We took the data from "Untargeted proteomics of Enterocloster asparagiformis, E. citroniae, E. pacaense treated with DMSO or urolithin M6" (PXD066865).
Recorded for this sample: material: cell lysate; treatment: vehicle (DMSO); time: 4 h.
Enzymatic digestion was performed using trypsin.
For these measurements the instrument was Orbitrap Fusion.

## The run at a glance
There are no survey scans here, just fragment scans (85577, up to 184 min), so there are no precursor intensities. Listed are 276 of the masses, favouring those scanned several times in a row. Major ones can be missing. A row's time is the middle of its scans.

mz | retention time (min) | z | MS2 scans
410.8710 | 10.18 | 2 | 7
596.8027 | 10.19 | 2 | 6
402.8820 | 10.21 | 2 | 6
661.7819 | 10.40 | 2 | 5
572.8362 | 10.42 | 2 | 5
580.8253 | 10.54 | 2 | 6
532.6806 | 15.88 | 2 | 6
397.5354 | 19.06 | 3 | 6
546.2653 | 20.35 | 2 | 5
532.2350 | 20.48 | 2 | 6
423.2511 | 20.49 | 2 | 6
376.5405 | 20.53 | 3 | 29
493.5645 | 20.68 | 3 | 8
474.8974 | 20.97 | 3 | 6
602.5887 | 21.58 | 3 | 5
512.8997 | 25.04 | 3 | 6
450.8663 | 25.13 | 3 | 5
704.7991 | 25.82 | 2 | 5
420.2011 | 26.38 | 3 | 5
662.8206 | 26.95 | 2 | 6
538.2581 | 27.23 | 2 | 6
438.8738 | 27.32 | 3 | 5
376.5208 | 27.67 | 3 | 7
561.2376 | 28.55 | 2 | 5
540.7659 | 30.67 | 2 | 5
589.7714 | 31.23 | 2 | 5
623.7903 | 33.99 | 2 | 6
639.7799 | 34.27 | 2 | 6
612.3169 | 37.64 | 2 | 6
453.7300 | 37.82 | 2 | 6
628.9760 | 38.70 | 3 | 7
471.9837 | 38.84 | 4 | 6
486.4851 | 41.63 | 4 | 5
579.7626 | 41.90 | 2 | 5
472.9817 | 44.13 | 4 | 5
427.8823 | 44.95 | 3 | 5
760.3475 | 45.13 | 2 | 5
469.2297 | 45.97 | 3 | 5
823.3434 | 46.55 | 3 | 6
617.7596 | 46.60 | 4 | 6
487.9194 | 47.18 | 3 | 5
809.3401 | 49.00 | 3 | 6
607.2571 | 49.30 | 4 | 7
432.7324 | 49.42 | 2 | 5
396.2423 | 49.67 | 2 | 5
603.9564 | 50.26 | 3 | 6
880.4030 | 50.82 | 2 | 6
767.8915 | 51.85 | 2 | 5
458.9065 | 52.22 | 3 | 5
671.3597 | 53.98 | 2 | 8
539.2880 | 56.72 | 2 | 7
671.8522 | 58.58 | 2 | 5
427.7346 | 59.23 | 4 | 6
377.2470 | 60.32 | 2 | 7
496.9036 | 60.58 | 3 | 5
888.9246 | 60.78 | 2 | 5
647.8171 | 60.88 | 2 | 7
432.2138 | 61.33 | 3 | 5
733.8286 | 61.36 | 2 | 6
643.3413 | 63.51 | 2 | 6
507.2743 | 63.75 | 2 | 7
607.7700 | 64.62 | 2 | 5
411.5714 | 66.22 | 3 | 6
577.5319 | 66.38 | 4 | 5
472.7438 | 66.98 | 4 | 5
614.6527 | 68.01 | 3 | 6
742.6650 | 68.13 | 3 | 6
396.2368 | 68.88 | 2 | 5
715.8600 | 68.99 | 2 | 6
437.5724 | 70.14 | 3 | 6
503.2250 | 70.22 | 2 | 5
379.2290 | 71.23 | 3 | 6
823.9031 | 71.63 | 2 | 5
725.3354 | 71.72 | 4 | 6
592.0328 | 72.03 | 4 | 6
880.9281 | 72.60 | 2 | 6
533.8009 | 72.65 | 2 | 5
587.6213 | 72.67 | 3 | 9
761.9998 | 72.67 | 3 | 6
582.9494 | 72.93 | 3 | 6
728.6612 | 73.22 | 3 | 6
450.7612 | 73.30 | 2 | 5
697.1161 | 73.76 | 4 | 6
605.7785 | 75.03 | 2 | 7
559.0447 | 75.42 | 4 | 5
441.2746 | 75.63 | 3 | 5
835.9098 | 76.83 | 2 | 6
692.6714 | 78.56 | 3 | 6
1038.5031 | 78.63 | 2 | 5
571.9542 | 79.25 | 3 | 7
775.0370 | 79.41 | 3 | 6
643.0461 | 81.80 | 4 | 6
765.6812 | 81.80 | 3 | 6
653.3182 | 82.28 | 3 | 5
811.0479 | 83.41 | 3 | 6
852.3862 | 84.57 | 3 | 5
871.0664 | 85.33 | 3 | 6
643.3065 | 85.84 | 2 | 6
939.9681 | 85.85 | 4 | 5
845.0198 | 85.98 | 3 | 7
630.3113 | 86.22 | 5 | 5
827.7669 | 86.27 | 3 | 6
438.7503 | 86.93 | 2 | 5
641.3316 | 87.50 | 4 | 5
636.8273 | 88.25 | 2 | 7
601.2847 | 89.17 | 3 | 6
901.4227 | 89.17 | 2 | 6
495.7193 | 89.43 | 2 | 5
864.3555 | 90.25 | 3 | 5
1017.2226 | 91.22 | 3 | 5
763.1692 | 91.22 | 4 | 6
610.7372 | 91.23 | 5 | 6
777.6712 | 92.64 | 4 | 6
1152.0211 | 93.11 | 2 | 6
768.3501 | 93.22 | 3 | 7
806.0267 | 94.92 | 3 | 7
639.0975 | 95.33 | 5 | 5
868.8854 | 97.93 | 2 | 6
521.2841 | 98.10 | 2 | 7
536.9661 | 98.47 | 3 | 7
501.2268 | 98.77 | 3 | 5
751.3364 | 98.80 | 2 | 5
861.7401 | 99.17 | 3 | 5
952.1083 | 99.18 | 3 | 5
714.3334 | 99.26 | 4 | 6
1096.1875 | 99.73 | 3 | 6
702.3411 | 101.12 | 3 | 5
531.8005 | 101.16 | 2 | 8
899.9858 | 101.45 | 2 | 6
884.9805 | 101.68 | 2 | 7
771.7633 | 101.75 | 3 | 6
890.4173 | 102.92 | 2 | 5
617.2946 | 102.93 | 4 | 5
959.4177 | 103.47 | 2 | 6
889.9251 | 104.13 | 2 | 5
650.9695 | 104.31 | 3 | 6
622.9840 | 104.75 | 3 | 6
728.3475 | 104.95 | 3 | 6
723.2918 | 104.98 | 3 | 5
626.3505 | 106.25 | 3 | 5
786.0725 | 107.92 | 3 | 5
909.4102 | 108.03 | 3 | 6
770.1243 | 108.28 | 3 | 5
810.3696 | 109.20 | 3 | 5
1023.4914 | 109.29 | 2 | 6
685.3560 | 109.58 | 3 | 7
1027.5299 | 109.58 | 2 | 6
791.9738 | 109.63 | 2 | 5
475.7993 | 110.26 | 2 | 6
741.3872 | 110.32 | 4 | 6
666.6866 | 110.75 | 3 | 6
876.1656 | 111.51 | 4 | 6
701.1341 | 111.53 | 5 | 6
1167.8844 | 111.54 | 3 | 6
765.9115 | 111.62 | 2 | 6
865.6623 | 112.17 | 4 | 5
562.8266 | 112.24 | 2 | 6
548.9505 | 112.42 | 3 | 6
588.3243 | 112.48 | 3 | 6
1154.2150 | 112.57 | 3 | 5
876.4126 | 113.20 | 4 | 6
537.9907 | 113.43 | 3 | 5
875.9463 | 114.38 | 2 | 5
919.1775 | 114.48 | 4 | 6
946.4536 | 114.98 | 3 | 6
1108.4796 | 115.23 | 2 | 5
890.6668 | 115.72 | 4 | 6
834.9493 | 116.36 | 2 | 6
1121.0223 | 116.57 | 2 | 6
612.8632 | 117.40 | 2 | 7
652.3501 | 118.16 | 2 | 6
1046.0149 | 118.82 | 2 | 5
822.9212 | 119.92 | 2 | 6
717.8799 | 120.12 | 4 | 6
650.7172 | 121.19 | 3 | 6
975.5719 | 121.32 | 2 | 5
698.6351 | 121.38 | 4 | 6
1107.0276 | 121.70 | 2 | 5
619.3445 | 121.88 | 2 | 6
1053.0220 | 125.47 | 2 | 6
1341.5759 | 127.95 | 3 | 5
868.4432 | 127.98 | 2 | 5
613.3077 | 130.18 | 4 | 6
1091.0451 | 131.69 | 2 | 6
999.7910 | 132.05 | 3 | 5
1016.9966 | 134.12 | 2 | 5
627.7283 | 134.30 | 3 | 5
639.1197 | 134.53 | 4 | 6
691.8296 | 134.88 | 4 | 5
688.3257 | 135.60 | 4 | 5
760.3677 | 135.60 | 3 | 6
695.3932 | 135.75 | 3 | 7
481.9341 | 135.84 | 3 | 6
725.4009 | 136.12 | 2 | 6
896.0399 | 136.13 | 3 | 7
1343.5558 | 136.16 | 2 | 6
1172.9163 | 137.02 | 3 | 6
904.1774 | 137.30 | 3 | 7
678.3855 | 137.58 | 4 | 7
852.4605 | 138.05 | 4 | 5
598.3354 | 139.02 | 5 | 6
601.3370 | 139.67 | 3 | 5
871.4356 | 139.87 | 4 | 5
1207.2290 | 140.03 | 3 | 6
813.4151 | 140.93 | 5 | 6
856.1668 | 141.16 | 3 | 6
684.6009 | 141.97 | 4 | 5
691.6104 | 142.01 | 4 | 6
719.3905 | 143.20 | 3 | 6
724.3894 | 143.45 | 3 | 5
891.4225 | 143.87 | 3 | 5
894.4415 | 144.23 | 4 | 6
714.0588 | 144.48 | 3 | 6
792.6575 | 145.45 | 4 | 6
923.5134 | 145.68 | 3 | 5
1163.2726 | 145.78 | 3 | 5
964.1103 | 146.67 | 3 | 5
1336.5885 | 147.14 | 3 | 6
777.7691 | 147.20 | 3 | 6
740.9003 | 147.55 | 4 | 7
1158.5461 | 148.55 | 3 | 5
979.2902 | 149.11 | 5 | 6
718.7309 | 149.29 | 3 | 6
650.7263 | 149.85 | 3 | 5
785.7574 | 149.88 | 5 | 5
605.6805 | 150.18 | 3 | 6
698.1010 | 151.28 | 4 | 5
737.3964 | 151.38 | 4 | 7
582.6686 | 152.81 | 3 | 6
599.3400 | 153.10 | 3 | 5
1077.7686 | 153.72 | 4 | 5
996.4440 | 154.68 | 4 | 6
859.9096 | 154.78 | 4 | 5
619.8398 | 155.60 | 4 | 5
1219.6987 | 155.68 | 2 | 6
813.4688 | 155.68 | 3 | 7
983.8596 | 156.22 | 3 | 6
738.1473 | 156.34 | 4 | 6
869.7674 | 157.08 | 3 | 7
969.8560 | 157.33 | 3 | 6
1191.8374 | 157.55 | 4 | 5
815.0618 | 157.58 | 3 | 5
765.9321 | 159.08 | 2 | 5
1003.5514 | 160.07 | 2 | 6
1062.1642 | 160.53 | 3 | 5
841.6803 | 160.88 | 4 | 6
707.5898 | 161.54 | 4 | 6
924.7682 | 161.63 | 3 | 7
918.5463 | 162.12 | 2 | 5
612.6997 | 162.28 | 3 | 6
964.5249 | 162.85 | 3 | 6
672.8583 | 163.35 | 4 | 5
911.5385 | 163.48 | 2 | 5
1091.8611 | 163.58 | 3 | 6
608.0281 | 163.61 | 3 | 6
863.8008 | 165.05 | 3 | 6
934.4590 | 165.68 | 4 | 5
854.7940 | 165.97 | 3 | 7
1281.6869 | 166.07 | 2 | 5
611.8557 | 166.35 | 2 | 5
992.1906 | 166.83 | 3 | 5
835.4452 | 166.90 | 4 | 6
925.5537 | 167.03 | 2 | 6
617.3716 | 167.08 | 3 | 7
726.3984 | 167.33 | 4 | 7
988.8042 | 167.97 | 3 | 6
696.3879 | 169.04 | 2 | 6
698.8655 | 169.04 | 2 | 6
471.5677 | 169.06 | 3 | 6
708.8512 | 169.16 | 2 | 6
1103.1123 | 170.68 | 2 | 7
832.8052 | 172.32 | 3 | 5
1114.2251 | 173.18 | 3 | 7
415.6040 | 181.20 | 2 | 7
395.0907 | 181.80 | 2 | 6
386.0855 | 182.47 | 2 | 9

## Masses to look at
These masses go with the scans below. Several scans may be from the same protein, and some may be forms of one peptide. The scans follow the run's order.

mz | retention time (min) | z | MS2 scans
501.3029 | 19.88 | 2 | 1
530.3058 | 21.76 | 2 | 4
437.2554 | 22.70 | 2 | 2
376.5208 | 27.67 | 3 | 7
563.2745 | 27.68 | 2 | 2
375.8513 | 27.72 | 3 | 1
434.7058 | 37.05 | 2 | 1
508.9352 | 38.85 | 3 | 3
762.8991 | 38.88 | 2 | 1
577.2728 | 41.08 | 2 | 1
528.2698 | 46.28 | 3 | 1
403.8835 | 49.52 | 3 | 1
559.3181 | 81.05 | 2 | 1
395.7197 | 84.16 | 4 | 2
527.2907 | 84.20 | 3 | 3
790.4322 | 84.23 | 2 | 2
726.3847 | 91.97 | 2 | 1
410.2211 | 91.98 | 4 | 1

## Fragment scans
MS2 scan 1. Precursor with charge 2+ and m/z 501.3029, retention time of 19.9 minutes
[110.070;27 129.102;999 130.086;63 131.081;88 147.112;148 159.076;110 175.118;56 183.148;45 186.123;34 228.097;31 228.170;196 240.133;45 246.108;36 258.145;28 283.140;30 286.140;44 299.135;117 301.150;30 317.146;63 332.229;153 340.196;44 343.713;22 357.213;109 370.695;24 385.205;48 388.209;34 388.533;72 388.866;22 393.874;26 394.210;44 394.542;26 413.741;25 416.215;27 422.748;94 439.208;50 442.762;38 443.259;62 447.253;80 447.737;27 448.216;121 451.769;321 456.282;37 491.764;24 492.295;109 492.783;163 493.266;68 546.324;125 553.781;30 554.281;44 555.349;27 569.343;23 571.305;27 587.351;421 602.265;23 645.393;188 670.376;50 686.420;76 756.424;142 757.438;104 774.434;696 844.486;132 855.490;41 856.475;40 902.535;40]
Peaks accounted for:
y1-H2O	129.102
y1-NH3	130.086
y1	147.112
internal-GK	186.123
b2	228.170
internal-KE-H2O	240.133
internal-KE	258.145
internal-DGK	301.150
y3	332.229
b3	357.213
y8-H2O++	442.762
y8-NH3++	443.259
y4	447.253
y8++	451.769
b4	456.282
parent-H2O++	492.295
y5	546.324
b5	555.349
y6	645.393
b6	670.376
y7-H2O	756.424
y7	774.434
b8	855.490
y8	902.535
First choice: VKEVVDGKK
Probability: 0.99
Close rivals: nothing close
Source protein: Large ribosomal subunit protein bL17 (rplQ, A0A3E2V8I2, Enterocloster citroniae)

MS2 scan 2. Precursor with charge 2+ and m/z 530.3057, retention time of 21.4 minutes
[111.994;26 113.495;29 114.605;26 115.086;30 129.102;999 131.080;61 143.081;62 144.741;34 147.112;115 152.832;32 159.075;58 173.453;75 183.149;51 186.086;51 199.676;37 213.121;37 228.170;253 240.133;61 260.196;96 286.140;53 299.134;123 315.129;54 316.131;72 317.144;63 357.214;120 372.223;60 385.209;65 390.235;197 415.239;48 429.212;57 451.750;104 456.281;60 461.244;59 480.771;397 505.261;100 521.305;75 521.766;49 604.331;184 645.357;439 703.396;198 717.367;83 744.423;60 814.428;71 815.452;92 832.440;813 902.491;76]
Relative to scan 1, the neutral mass is about 58.01 Da heavier. Recurring here: that scan's b2, b3, b4 and y1. Moved by the same mass: scan 1's y3 to 390.235, y4 to 505.261, y5 to 604.331, y6 to 703.396, y7 to 832.440.
Peaks accounted for:
y1-H2O	129.102
y1	147.112
b2	228.170
b3	357.214
y3-H2O	372.223
y3	390.235
b4	456.281
y8++	480.771
y4	505.261
parent-H2O++	521.305
y5	604.331
y6	703.396
y7-H2O	814.428
y7	832.440
First choice: VKEVVDGK[+58.0055]K
Probability: 0.75
Close rivals: nothing close
Source protein: Large ribosomal subunit protein bL17 (rplQ, A0A3E2V8I2, Enterocloster citroniae), if the peptide is right

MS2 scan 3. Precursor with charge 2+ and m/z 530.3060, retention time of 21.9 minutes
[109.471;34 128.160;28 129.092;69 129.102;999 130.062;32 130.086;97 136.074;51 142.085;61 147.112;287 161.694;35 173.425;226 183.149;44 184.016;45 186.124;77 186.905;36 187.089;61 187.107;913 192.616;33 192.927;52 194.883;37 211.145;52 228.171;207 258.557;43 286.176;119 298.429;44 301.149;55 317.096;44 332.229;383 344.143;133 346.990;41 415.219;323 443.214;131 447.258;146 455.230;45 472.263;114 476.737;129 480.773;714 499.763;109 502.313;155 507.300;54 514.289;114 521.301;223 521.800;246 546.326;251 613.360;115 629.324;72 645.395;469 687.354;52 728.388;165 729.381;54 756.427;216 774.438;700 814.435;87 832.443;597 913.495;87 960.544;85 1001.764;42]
Compared with scan 1, the neutral mass is about 58.01 Da heavier. Shared peaks include that scan's y1, y3, y4, y5, y6 and y7. Shifted by that mass: scan 1's b2 to 286.176, b3 to 415.219, b4 to 514.289, b5 to 613.360, b6 to 728.388.
Peaks accounted for:
y1-H2O	129.102
y1-NH3	130.086
y1	147.112
internal-GK	186.124
b2	286.176
internal-DGK	301.149
y3	332.229
b3	415.219
internal-EVVD	443.214
y4	447.258
y8-NH3++	472.263
y8++	480.773
b4	514.289
parent-H2O++	521.301
parent-NH3++	521.800
y5	546.326
b5	613.360
y6	645.395
b6	728.388
y7-H2O	756.427
y7	774.438
b8	913.495
y8	960.544
First choice: VK[+58.0055]EVVDGKK
Probability: 0.50
Close rivals: nothing close
Source protein: Large ribosomal subunit protein bL17 (rplQ, A0A3E2V8I2, Enterocloster citroniae), if the peptide is right

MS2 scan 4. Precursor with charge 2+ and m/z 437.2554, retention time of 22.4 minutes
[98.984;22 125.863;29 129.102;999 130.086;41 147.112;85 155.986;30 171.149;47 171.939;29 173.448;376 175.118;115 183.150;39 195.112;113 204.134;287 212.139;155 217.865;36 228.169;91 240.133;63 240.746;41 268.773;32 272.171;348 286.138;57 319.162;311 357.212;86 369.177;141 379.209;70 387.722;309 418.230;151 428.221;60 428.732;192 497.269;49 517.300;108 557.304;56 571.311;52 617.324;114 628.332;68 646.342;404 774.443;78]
Against scan 1, this peptide measures about 128.10 Da lighter. Shared peaks include that scan's b2, b3 and y1. Moved by the same mass: that scan's y3 to 204.134 (y2 here), y4 to 319.162 (y3 here), y5 to 418.230 (y4 here), y6 to 517.300 (y5 here), y7 to 646.342 (y6 here).
Peaks accounted for:
y1-H2O	129.102
y1-NH3	130.086
y1	147.112
y2	204.134
b2	228.169
y3	319.162
b3	357.212
y7-NH3++	379.209
y7++	387.722
y4	418.230
y5	517.300
y6-H2O	628.332
y6	646.342
y7	774.443
First choice: VKEVVDGK
Probability: 0.99
Close rivals: nothing close
Source protein: Large ribosomal subunit protein bL17 (rplQ, A0A3E2V8I2, Enterocloster citroniae)

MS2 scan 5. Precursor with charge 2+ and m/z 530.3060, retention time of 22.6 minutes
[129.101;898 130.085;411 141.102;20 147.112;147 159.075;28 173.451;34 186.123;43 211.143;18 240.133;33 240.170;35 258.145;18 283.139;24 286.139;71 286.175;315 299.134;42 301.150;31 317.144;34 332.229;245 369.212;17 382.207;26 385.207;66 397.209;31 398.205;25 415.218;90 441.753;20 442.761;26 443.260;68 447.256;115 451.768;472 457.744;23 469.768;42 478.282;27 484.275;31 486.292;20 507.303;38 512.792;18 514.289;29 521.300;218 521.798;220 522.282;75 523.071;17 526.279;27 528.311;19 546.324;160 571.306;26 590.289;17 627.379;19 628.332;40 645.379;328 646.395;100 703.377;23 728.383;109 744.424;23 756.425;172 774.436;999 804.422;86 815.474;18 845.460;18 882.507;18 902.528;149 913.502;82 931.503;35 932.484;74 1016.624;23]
Peaks accounted for: none
First choice: unidentified

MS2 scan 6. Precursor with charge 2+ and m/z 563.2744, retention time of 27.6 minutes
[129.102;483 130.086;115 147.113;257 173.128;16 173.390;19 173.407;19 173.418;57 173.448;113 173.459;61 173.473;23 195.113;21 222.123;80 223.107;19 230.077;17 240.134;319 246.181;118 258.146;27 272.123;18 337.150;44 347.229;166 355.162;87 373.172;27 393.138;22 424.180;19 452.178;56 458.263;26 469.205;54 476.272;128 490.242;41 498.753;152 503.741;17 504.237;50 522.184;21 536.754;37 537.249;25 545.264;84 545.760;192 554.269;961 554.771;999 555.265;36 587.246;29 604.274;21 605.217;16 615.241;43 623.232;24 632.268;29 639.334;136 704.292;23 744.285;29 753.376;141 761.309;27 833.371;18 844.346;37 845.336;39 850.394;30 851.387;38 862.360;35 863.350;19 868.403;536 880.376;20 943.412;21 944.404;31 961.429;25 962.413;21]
Peaks accounted for:
y1-H2O	129.102
y1-NH3	130.086
y1	147.113
internal-DN	230.077
b2-H2O	240.134
y2	246.181
b2	258.146
y3	347.229
b3-H2O	355.162
b3	373.172
internal-DNY	393.138
y4-H2O	458.263
b4-H2O	469.205
y4	476.272
y8-NH3++	490.242
y8++	498.753
internal-DNYE	522.184
parent-H2O++	554.269
parent-H2O++ 13C	554.771
b5-H2O	632.268
y5	639.334
y6	753.376
b6-H2O	761.309
y7-H2O	850.394
b7-H2O	862.360
b7-NH3	863.350
y7	868.403
b7	880.376
b8-H2O	961.429
b8-NH3	962.413
First choice: EKDNYETVK
Probability: 0.99
Close rivals: nothing close
Source protein: Large ribosomal subunit protein bL17 (rplQ, A0A3E2V8I2, Enterocloster citroniae)

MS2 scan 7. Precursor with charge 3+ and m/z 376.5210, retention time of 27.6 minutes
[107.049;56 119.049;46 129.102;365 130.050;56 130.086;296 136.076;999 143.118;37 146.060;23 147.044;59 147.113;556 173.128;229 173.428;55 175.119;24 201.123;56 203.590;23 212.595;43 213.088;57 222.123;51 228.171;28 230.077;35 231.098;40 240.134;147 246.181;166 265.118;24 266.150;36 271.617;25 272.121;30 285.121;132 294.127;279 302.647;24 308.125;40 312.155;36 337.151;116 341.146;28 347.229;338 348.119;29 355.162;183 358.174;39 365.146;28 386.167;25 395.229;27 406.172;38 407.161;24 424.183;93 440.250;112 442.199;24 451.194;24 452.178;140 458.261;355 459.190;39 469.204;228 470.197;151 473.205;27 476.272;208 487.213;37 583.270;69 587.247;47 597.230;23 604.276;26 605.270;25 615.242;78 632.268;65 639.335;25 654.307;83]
Peaks accounted for:
y1-H2O	129.102
y1-NH3	130.086
immonium Y	136.076
y1	147.113
internal-TV-CO	173.128
internal-TV	201.123
internal-ET-H2O	213.088
y2-H2O	228.171
internal-DN	230.077
internal-ET	231.098
b2-H2O	240.134
y2	246.181
y3	347.229
b3-H2O	355.162
internal-KDN	358.174
y4-H2O	458.261
b4-H2O	469.204
y4	476.272
b4	487.213
b5-H2O	632.268
y5	639.335
First choice: EKDNYETVK with an M+2 precursor
Probability: 0.99
Close rivals: nothing close
Source protein: Large ribosomal subunit protein bL17 (rplQ, A0A3E2V8I2, Enterocloster citroniae)

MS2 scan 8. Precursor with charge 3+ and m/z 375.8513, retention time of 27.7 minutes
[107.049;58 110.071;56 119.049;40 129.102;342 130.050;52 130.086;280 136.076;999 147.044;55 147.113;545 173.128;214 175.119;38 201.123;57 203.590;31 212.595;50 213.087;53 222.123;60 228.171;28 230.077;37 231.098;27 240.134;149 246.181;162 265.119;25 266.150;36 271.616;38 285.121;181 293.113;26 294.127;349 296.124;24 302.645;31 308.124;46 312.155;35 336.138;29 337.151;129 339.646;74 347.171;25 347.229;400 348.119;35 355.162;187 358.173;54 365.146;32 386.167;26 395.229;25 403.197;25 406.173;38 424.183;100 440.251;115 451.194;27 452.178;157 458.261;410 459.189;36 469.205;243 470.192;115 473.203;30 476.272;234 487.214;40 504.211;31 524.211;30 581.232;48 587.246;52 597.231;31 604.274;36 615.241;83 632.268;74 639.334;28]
Same neutral mass as scan 6, at another charge and at about the same time. Shared peaks include scan 6's y1, y2, y3, y4 and y5.
Peaks accounted for:
y1-H2O	129.102
y1-NH3	130.086
immonium Y	136.076
y1	147.113
internal-TV-CO	173.128
internal-TV	201.123
internal-ET-H2O	213.087
y2-H2O	228.171
internal-DN	230.077
internal-ET	231.098
b2-H2O	240.134
y2	246.181
internal-YE-CO	265.119
internal-YE	293.113
y3	347.229
b3-H2O	355.162
internal-KDN	358.173
y4-H2O	458.261
b4-H2O	469.205
b4-NH3	470.192
y4	476.272
b4	487.214
b5-H2O	632.268
y5	639.334
First choice: EKDNYETVK
Probability: 0.99
Close rivals: nothing close
Source protein: Large ribosomal subunit protein bL17 (rplQ, A0A3E2V8I2, Enterocloster citroniae)

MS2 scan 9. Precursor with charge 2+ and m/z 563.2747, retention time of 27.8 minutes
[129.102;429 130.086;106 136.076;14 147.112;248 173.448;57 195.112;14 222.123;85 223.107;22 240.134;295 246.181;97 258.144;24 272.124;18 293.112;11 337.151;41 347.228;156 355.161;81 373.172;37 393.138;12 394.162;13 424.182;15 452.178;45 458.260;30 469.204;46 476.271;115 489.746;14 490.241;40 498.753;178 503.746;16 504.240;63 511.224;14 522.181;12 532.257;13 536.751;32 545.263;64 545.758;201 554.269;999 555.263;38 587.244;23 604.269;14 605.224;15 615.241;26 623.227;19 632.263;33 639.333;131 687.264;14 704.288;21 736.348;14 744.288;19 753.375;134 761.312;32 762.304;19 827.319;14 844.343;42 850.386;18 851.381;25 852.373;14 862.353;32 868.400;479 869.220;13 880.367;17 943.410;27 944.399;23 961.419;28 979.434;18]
The same precursor as scan 6 and at about the same time. The peaks in common include that scan's y1, y2, y3, y4, y5, y6, y7 and y8++.
Peaks accounted for:
y1-H2O	129.102
y1-NH3	130.086
immonium Y	136.076
y1	147.112
b2-H2O	240.134
y2	246.181
b2	258.144
internal-YE	293.112
y3	347.228
b3-H2O	355.161
b3	373.172
internal-DNY	393.138
internal-YET	394.162
y4-H2O	458.260
b4-H2O	469.204
y4	476.271
y8-H2O++	489.746
y8-NH3++	490.241
y8++	498.753
internal-DNYE	522.181
parent-H2O++	554.269
b5-H2O	632.263
y5	639.333
y6-NH3	736.348
y6	753.375
b6-H2O	761.312
y7-H2O	850.386
y7-NH3	851.381
a7	852.373
b7-H2O	862.353
y7	868.400
b7	880.367
b8-H2O	961.419
b8	979.434
First choice: EKDNYETVK
Probability: 0.99
Close rivals: nothing close
Source protein: Large ribosomal subunit protein bL17 (rplQ, A0A3E2V8I2, Enterocloster citroniae)

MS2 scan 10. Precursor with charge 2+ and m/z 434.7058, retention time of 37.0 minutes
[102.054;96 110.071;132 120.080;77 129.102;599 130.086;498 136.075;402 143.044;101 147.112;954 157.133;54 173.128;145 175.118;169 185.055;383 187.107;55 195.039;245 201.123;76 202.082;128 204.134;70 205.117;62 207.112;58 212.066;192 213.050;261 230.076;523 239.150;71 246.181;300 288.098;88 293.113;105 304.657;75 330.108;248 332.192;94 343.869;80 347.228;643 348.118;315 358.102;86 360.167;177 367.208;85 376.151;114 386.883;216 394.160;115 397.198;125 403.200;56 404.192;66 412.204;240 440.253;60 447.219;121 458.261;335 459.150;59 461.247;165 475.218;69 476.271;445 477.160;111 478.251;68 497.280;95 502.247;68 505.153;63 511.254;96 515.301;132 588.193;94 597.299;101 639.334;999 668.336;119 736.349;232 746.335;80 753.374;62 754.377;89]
Against scan 8, this peptide measures about 257.14 Da lighter. The peaks in common include that scan's y1, y2, y3, y4 and y5. Moved by the same mass: scan 8's b4 to 230.076 (b2 here).
Peaks accounted for:
immonium E	102.054
y1-H2O	129.102
y1-NH3	130.086
immonium Y	136.075
y1	147.112
internal-TV-CO	173.128
internal-TV	201.123
a2	202.082
b2-H2O	212.066
b2-NH3	213.050
b2	230.076
y2	246.181
internal-YE	293.113
y3	347.228
internal-YET-H2O	376.151
internal-YET	394.160
y4-H2O	458.261
y4	476.271
b4-NH3	505.153
y5	639.334
y6-NH3	736.349
y6	753.374
First choice: DNYETVK
Probability: 0.99
Close rivals: nothing close
Source protein: Large ribosomal subunit protein bL17 (rplQ, A0A3E2V8I2, Enterocloster citroniae)

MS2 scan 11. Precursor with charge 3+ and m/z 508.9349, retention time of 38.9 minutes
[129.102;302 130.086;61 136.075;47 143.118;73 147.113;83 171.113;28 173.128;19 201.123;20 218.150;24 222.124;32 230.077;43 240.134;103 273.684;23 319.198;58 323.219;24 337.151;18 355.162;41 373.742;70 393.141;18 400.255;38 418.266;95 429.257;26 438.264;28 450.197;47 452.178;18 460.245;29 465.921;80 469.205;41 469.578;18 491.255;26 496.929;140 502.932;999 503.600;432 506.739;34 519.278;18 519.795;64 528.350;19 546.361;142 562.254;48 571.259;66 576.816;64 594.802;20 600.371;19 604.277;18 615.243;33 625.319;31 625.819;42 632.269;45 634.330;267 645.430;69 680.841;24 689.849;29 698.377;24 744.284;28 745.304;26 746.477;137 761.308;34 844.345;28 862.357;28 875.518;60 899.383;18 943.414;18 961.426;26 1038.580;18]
Relative to scan 9, the neutral mass is about 399.25 Da heavier. The peaks in common include scan 9's y1. Moved by the same mass, divided by the ion's charge: that scan's y2 to 645.430 (y6 here), y3 to 746.477 (y7 here), y4 to 875.518 (y8 here), y5 to 1038.580 (y9 here), y8++ to 698.377 (y12++ here).
Peaks accounted for:
y1-H2O	129.102
y1-NH3	130.086
immonium Y	136.075
y1	147.113
y2-NH3	201.123
y2	218.150
internal-DN	230.077
b2-H2O	240.134
y5++	273.684
y3	319.198
y6++	323.219
b3-H2O	355.162
y7++	373.742
internal-DNY	393.141
y4-H2O	400.255
y4	418.266
y8-H2O++	429.257
y8++	438.264
y12+++	465.921
b4-H2O	469.205
parent-H2O+++	502.932
y9++	519.795
y5-H2O	528.350
y5	546.361
y10++	576.816
b10-H2O++	594.802
y11-H2O++	625.319
y11-NH3++	625.819
b5-H2O	632.269
y11++	634.330
y6	645.430
b12-H2O++	680.841
b12++	689.849
y12++	698.377
y7	746.477
b6-H2O	761.308
b7-H2O	862.357
y8	875.518
b8-H2O	961.426
y9	1038.580
First choice: EKDNYETVKVTAK
Probability: 0.99
Close rivals: nothing close
Source protein: Large ribosomal subunit protein bL17 (rplQ, A0A3E2V8I2, Enterocloster citroniae)

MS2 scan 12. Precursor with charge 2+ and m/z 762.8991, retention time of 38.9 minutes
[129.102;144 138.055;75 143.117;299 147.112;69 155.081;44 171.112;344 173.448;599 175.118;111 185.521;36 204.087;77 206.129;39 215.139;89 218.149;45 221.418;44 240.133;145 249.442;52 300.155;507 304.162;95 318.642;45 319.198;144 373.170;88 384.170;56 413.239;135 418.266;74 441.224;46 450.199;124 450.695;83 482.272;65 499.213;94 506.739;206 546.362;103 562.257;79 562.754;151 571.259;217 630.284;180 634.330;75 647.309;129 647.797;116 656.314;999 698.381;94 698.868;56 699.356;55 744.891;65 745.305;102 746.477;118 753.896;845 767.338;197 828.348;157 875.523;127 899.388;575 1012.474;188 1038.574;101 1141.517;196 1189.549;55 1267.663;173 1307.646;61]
The same neutral mass as scan 11, at another charge and at about the same time. Recurring here: that scan's y3, y4, y5, y7, y8, y9, y11++ and y12++.
Peaks accounted for:
y1-H2O	129.102
y1	147.112
y2	218.149
b2-H2O	240.133
y3	319.198
b3	373.170
y4	418.266
y5	546.362
y11++	634.330
y12++	698.381
y7	746.477
parent-H2O++	753.896
y8	875.523
y9	1038.574
y11	1267.663
b11	1307.646
First choice: EKDNYETVKVTAK
Probability: 0.99
Close rivals: nothing close
Source protein: Large ribosomal subunit protein bL17 (rplQ, A0A3E2V8I2, Enterocloster citroniae)

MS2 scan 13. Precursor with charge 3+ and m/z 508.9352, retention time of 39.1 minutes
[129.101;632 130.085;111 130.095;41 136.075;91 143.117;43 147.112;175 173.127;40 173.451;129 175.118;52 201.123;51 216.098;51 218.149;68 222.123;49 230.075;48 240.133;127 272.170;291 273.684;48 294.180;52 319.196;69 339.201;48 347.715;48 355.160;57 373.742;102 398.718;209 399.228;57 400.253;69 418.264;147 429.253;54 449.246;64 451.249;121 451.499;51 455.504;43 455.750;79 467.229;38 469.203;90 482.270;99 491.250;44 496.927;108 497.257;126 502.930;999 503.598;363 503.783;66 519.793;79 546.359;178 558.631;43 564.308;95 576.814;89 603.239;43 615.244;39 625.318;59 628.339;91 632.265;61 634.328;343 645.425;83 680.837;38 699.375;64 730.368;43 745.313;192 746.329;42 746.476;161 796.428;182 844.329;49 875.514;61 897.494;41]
The same neutral mass as scan 12, in a different charge state and at about the same time. Shared peaks include that scan's y1, y2, y3, y4, y5, y7, y8 and y11++.
Peaks accounted for:
y1-H2O	129.101
y1-NH3	130.085
immonium Y	136.075
y1	147.112
y2-NH3	201.123
y2	218.149
internal-DN	230.075
b2-H2O	240.133
y5++	273.684
y3	319.196
b3-H2O	355.160
y7++	373.742
y4-H2O	400.253
y4	418.264
y8-H2O++	429.253
b4-H2O	469.203
parent-H2O+++	502.930
y9++	519.793
y5	546.359
y10++	576.814
y11-H2O++	625.318
b5-H2O	632.265
y11++	634.328
y6	645.425
b12-H2O++	680.837
y7	746.476
y8	875.514
First choice: EKDNYETVKVTAK
Probability: 0.99
Close rivals: nothing close
Source protein: Large ribosomal subunit protein bL17 (rplQ, A0A3E2V8I2, Enterocloster citroniae)

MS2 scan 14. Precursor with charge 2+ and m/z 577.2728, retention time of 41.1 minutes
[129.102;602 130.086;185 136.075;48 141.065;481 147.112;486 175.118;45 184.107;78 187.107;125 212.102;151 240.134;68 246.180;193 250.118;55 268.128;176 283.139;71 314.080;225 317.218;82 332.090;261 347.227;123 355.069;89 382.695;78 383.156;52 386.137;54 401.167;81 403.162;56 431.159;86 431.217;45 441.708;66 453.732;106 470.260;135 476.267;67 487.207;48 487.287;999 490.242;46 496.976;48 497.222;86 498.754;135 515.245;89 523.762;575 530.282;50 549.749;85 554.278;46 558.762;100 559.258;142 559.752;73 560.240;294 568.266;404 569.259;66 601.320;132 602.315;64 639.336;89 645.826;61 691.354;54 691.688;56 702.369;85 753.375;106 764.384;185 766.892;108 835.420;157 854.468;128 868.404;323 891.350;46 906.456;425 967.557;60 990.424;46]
Against scan 9, this peptide measures about 28.00 Da heavier. Shared peaks include that scan's y1, y2, y3, y4, y5, y6, y7 and y8++. Moved by the same mass: scan 9's b3 to 401.167.
Peaks accounted for:
y1-H2O	129.102
y1-NH3	130.086
immonium Y	136.075
y1	147.112
y2	246.180
b2-H2O	268.128
y3	347.227
b3-H2O	383.156
b3	401.167
y4	476.267
y8-NH3++	490.242
y8++	498.754
parent-H2O++	568.266
y5	639.336
y6	753.375
y7	868.404
First choice: [+27.9949]-EKDNYETVK
Probability: 0.85
Close rivals: nothing close
Source protein: Large ribosomal subunit protein bL17 (rplQ, A0A3E2V8I2, Enterocloster citroniae)

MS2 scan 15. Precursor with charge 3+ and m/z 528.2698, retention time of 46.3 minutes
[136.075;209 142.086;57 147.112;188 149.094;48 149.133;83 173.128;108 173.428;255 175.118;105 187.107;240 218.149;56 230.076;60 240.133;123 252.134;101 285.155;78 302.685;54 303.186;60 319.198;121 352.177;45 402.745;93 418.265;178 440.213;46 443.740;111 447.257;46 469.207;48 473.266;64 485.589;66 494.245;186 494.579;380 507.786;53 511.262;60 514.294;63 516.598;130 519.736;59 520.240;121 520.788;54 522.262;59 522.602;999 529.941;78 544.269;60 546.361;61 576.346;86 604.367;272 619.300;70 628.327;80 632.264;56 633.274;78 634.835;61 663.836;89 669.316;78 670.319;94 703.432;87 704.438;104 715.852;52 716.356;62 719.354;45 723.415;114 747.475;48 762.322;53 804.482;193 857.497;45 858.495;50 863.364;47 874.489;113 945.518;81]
Relative to scan 13, the neutral mass is about 58.00 Da heavier. The peaks in common include that scan's y1, y2, y3 and y4. Shifted by that mass, divided by the ion's charge: that scan's y5 to 604.367, y5++ to 302.685, y6 to 703.432, y7 to 804.482, y7++ to 402.745.
Peaks accounted for:
immonium Y	136.075
y1	147.112
y2	218.149
b2-H2O	240.133
y5++	302.685
y3	319.198
y7++	402.745
y4	418.265
b4-H2O	469.207
parent-H2O+++	522.262
y5	604.367
b5-H2O	632.264
y6	703.432
y7	804.482
First choice: EKDNYETVK[+58.0055]VTAK
Probability: 0.75
Close rivals: nothing close
Source protein: Large ribosomal subunit protein bL17 (rplQ, A0A3E2V8I2, Enterocloster citroniae), if the peptide is right

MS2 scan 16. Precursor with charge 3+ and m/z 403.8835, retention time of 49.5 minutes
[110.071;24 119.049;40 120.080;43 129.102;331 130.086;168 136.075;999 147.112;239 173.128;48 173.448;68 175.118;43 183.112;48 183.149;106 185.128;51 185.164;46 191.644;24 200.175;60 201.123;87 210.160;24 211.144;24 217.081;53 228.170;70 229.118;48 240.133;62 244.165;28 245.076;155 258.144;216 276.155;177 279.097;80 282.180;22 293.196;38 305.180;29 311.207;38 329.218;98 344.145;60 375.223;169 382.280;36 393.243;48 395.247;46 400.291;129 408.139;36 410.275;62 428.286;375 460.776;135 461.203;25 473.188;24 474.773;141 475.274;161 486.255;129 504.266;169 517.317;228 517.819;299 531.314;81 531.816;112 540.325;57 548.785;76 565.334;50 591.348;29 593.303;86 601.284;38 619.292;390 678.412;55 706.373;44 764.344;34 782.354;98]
Peaks accounted for:
y1-H2O	129.102
y1-NH3	130.086
immonium Y	136.075
y1	147.112
internal-VT-CO	173.128
internal-VT-H2O	183.112
a2	200.175
internal-VT	201.123
b2-H2O	210.160
b2-NH3	211.144
internal-DE-CO	217.081
b2	228.170
internal-EV	229.118
internal-DE	245.076
y2-H2O	258.144
y2	276.155
internal-YD	279.097
b3-H2O	311.207
b3	329.218
internal-DEV	344.145
y3	375.223
a4	400.291
internal-YDE	408.139
b4-H2O	410.275
b4	428.286
internal-DEVE	473.188
y4-H2O	486.255
y4	504.266
b5	591.348
y5-H2O	601.284
y5	619.292
b6	706.373
y6-H2O	764.344
y6	782.354
First choice: KVTVYDEVEK
Probability: 0.99
Close rivals: nothing close
Source protein: Large ribosomal subunit protein bL17 (rplQ, A0A3E2V8I2, Enterocloster citroniae)

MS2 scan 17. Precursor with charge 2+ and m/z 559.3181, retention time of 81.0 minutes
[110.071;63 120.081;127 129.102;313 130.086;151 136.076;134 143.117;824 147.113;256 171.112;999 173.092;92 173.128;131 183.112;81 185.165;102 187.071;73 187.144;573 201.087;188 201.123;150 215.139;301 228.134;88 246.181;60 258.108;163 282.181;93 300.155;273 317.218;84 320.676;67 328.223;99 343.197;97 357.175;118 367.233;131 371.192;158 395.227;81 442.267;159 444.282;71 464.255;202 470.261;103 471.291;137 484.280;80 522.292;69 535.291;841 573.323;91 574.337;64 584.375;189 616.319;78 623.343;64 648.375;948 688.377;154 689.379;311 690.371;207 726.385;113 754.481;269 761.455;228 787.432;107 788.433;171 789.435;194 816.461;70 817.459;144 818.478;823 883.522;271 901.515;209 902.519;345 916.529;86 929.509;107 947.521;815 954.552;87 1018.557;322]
Peaks accounted for:
y1-H2O	129.102
y1-NH3	130.086
a2	143.117
y1	147.113
b2	171.112
internal-AE-CO	173.092
internal-EG	187.071
internal-AE	201.087
y2	246.181
internal-AEG	258.108
b3	300.155
y3	317.218
b4	357.175
internal-AEGL	371.192
a5	442.267
y4	464.255
b5	470.261
y5-CH4SO	471.291
y5	535.291
y6-CH4SO	584.375
y6	648.375
y8-CH4SO	754.481
y7	761.455
y8	818.478
y9-CH4SO	883.522
y9-H2O	929.509
y9	947.521
y10	1018.557
First choice: VAEGLIAM[+15.9949]AVK
Probability: 0.99
Close rivals: nothing close
Source protein: Large ribosomal subunit protein bL17 (rplQ, A0A3E2V8I2, Enterocloster citroniae)

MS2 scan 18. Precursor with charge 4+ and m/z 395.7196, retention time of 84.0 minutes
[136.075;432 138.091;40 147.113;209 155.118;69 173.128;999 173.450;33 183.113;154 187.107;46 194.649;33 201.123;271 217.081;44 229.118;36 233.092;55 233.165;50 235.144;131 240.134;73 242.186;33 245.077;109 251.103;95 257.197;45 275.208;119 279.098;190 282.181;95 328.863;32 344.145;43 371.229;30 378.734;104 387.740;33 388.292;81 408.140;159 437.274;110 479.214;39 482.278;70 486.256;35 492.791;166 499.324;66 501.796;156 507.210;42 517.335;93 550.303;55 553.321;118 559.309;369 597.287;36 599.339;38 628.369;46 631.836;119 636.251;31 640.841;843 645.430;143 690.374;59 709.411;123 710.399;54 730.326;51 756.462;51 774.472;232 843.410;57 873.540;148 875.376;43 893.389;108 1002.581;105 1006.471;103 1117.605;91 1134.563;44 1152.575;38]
Peaks accounted for:
immonium Y	136.075
y1	147.113
a2	173.128
b2-H2O	183.113
y3++	194.649
b2	201.123
internal-DE-CO	217.081
internal-EV	229.118
internal-IK	242.186
internal-DE	245.077
internal-YD-CO	251.103
y2-H2O	257.197
y2	275.208
internal-YD	279.098
b3-H2O	282.181
internal-DEV	344.145
internal-KEI	371.229
y6-H2O++	378.734
y6++	387.740
y3	388.292
internal-YDE	408.140
y7++	437.274
internal-TVYD	479.214
internal-EVEK	486.256
y8-H2O++	492.791
y4-H2O	499.324
y8++	501.796
internal-VYDE	507.210
y4	517.335
y9-H2O++	550.303
y9++	559.309
y10-H2O++	631.836
y10++	640.841
y5	645.430
y11++	690.374
y6-H2O	756.462
y6	774.472
y7	873.540
y8	1002.581
y9	1117.605
First choice: VTVYDEVEKEIKK
Probability: 0.99
Close rivals: nothing close
Source protein: Large ribosomal subunit protein bL17 (rplQ, A0A3E2V8I2, Enterocloster citroniae)

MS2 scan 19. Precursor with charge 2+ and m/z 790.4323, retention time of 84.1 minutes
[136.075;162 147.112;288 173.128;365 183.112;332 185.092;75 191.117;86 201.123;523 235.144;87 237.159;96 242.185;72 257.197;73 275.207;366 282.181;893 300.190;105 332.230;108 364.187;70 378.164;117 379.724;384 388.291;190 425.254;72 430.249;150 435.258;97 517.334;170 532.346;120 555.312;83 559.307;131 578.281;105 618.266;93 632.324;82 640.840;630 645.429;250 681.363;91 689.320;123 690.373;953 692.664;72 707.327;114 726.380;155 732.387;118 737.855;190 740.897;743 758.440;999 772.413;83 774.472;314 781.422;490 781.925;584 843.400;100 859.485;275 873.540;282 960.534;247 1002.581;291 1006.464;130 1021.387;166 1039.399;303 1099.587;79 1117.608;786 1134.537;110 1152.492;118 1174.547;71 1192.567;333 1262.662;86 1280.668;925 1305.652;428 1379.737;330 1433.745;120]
Same neutral mass as scan 18, at another charge and at about the same time. The peaks in common include that scan's y5, y6, y7, y8, y9, y9++, y10++ and y11++.
Peaks accounted for:
immonium Y	136.075
y1	147.112
a2	173.128
b2-H2O	183.112
b2	201.123
internal-IK	242.185
y2-H2O	257.197
y2	275.207
b3-H2O	282.181
b3	300.190
internal-TVY	364.187
internal-VYD	378.164
y3	388.291
y4	517.334
y9++	559.307
b5	578.281
y10-NH3++	632.324
y10++	640.840
y5	645.429
y11-H2O++	681.363
b6-H2O	689.320
y11++	690.373
b6	707.327
y12-NH3++	732.387
y12++	740.897
y6	774.472
parent-H2O++	781.422
parent-NH3++	781.925
y7	873.540
y8	1002.581
y9-H2O	1099.587
y9	1117.608
b10-H2O	1174.547
b10	1192.567
y10-H2O	1262.662
y10	1280.668
b11	1305.652
y11	1379.737
b12	1433.745
First choice: VTVYDEVEKEIKK
Probability: 0.99
Close rivals: nothing close
Source protein: Large ribosomal subunit protein bL17 (rplQ, A0A3E2V8I2, Enterocloster citroniae)

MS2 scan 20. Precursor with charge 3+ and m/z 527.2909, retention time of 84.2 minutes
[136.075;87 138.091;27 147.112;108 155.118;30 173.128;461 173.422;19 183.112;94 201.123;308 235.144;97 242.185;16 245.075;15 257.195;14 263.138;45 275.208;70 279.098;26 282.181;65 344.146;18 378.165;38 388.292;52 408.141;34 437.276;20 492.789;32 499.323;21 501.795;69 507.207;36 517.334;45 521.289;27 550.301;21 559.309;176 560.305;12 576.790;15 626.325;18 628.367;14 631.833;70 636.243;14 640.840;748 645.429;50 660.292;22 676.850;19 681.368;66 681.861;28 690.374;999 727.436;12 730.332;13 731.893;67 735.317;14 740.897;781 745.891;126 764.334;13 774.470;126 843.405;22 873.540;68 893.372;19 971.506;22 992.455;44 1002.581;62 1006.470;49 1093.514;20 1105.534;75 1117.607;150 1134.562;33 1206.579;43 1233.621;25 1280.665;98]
Same neutral mass as scan 19, in a different charge state and at about the same time. Shared peaks include that scan's y7, y8, y9, y9++, y10, y10++, y11++ and y12++.
Peaks accounted for:
immonium Y	136.075
y1	147.112
a2	173.128
b2-H2O	183.112
b2	201.123
internal-VY-CO	235.144
internal-IK	242.185
internal-DE	245.075
y2-H2O	257.195
internal-VY	263.138
y2	275.208
internal-YD	279.098
b3-H2O	282.181
internal-DEV	344.146
internal-VYD	378.165
y3	388.292
internal-YDE	408.141
y7++	437.276
y8-H2O++	492.789
y4-H2O	499.323
y8++	501.795
internal-VYDE	507.207
y4	517.334
parent-H2O+++	521.289
y9-H2O++	550.301
y9++	559.309
y10-H2O++	631.833
y10++	640.840
y5	645.429
y11-H2O++	681.368
y11-NH3++	681.861
y11++	690.374
y12-H2O++	731.893
y12++	740.897
y6	774.470
y7	873.540
y8	1002.581
y9	1117.607
y10	1280.665
First choice: VTVYDEVEKEIKK
Probability: 0.99
Close rivals: nothing close
Source protein: Large ribosomal subunit protein bL17 (rplQ, A0A3E2V8I2, Enterocloster citroniae)

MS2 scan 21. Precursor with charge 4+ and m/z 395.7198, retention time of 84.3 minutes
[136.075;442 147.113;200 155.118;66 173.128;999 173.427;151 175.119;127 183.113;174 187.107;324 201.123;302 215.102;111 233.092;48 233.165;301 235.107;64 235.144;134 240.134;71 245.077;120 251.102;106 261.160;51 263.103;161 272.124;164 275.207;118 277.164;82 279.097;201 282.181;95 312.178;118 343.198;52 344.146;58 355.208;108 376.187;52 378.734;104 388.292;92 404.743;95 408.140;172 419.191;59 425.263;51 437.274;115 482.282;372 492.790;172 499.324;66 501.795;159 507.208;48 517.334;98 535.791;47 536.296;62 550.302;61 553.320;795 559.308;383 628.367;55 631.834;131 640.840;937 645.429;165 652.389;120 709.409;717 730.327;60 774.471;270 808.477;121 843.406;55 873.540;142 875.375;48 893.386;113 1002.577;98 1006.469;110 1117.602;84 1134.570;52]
The same neutral mass as scan 19, in a different charge state and at about the same time. Recurring here: that scan's y4, y5, y6, y7, y8, y9, y9++ and y10++.
Peaks accounted for:
immonium Y	136.075
y1	147.113
a2	173.128
b2-H2O	183.113
b2	201.123
internal-DE	245.077
internal-YD-CO	251.102
y2	275.207
internal-YD	279.097
b3-H2O	282.181
internal-DEV	344.146
y6-H2O++	378.734
y3	388.292
internal-YDE	408.140
y7++	437.274
y8-H2O++	492.790
y4-H2O	499.324
y8++	501.795
internal-VYDE	507.208
y4	517.334
y9-H2O++	550.302
y9++	559.308
y10-H2O++	631.834
y10++	640.840
y5	645.429
y6	774.471
y7	873.540
y8	1002.577
y9	1117.602
First choice: VTVYDEVEKEIKK
Probability: 0.99
Close rivals: nothing close
Source protein: Large ribosomal subunit protein bL17 (rplQ, A0A3E2V8I2, Enterocloster citroniae)

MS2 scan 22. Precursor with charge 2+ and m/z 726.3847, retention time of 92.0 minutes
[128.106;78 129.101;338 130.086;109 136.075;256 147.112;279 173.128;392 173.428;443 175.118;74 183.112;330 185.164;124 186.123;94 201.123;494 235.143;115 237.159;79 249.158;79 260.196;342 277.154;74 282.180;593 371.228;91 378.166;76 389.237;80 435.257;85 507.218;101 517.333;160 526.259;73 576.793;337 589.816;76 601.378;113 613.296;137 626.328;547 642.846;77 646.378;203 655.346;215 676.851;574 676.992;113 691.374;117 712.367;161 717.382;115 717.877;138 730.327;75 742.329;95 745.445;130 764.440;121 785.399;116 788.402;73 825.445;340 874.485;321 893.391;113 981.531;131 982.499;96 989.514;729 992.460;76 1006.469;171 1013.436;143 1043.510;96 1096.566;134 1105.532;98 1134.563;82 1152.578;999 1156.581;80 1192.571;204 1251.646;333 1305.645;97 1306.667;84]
Against scan 18, the neutral mass is about 128.09 Da lighter. Shared peaks include that scan's b2 and y1. Shifted by that mass: that scan's y3 to 260.196 (y2 here), y4 to 389.237 (y3 here), y5 to 517.333 (y4 here), y6 to 646.378 (y5 here), y7 to 745.445 (y6 here).
Peaks accounted for:
y1-H2O	129.101
y1-NH3	130.086
immonium Y	136.075
y1	147.112
a2	173.128
b2-H2O	183.112
b2	201.123
y2	260.196
b3-H2O	282.180
y3-H2O	371.228
internal-VYD	378.166
y3	389.237
y4	517.333
y9++	576.793
y10++	626.328
y5	646.378
y11++	676.851
parent-H2O++	717.382
parent-NH3++	717.877
y6	745.445
y7	874.485
y8	989.514
y9-H2O	1134.563
y9	1152.578
b10	1192.571
y10	1251.646
b11	1305.645
First choice: VTVYDEVEKEIK
Probability: 0.99
Close rivals: nothing close
Source protein: Large ribosomal subunit protein bL17 (rplQ, A0A3E2V8I2, Enterocloster citroniae)
Looks chimeric with: IGDADGVLVSYTSR (2+, m/z 726.87): y1 175.118, y4 526.259, y5 613.296, y6 712.367, y7 825.445, y9 981.531, y10 1096.566

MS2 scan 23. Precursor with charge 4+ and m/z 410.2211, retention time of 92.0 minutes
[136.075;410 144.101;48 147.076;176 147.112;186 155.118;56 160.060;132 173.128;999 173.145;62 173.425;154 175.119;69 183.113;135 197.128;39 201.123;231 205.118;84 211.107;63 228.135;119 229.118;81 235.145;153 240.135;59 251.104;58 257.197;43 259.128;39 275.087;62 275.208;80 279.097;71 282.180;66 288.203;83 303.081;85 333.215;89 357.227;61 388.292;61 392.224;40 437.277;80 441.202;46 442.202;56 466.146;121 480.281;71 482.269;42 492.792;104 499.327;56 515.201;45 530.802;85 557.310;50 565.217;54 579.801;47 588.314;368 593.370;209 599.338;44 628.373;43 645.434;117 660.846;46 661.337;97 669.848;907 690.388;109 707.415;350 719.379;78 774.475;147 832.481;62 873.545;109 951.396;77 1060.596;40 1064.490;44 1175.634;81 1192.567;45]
Peaks accounted for: none
First choice: no reliable match

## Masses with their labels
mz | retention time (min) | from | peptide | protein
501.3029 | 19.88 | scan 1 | VKEVVDGKK | rplQ
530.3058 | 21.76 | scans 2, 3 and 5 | VKEVVDGK[+58.0055]K (uncertain) | rplQ, if the peptide is right
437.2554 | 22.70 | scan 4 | VKEVVDGK | rplQ
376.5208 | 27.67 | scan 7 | EKDNYETVK with an M+2 precursor | rplQ
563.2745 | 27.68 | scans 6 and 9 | EKDNYETVK | rplQ
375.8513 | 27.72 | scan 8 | EKDNYETVK | rplQ
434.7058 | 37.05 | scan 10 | DNYETVK | rplQ
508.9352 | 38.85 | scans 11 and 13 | EKDNYETVKVTAK | rplQ
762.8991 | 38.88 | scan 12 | EKDNYETVKVTAK | rplQ
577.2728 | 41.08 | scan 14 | [+27.9949]-EKDNYETVK | rplQ
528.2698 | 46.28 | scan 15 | EKDNYETVK[+58.0055]VTAK (uncertain) | rplQ, if the peptide is right
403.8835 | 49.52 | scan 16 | KVTVYDEVEK | rplQ
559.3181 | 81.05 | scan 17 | VAEGLIAM[+15.9949]AVK | rplQ
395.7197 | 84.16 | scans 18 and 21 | VTVYDEVEKEIKK | rplQ
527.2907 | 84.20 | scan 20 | VTVYDEVEKEIKK | rplQ
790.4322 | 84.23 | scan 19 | VTVYDEVEKEIKK | rplQ
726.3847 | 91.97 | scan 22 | VTVYDEVEKEIK | rplQ
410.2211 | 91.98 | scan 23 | not assigned | -

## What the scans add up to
- Scans 1, 4, 6, 7, 8, 9, 10, 11, 12, 13, 14, 16, 17, 18, 19, 20, 21 and 22: 9 peptides of Large ribosomal subunit protein bL17 (rplQ, A0A3E2V8I2, Enterocloster citroniae). These scans cover residues 44-67 and 78-99 of its 178 residues. Scans 2, 3 and 15 may belong here too.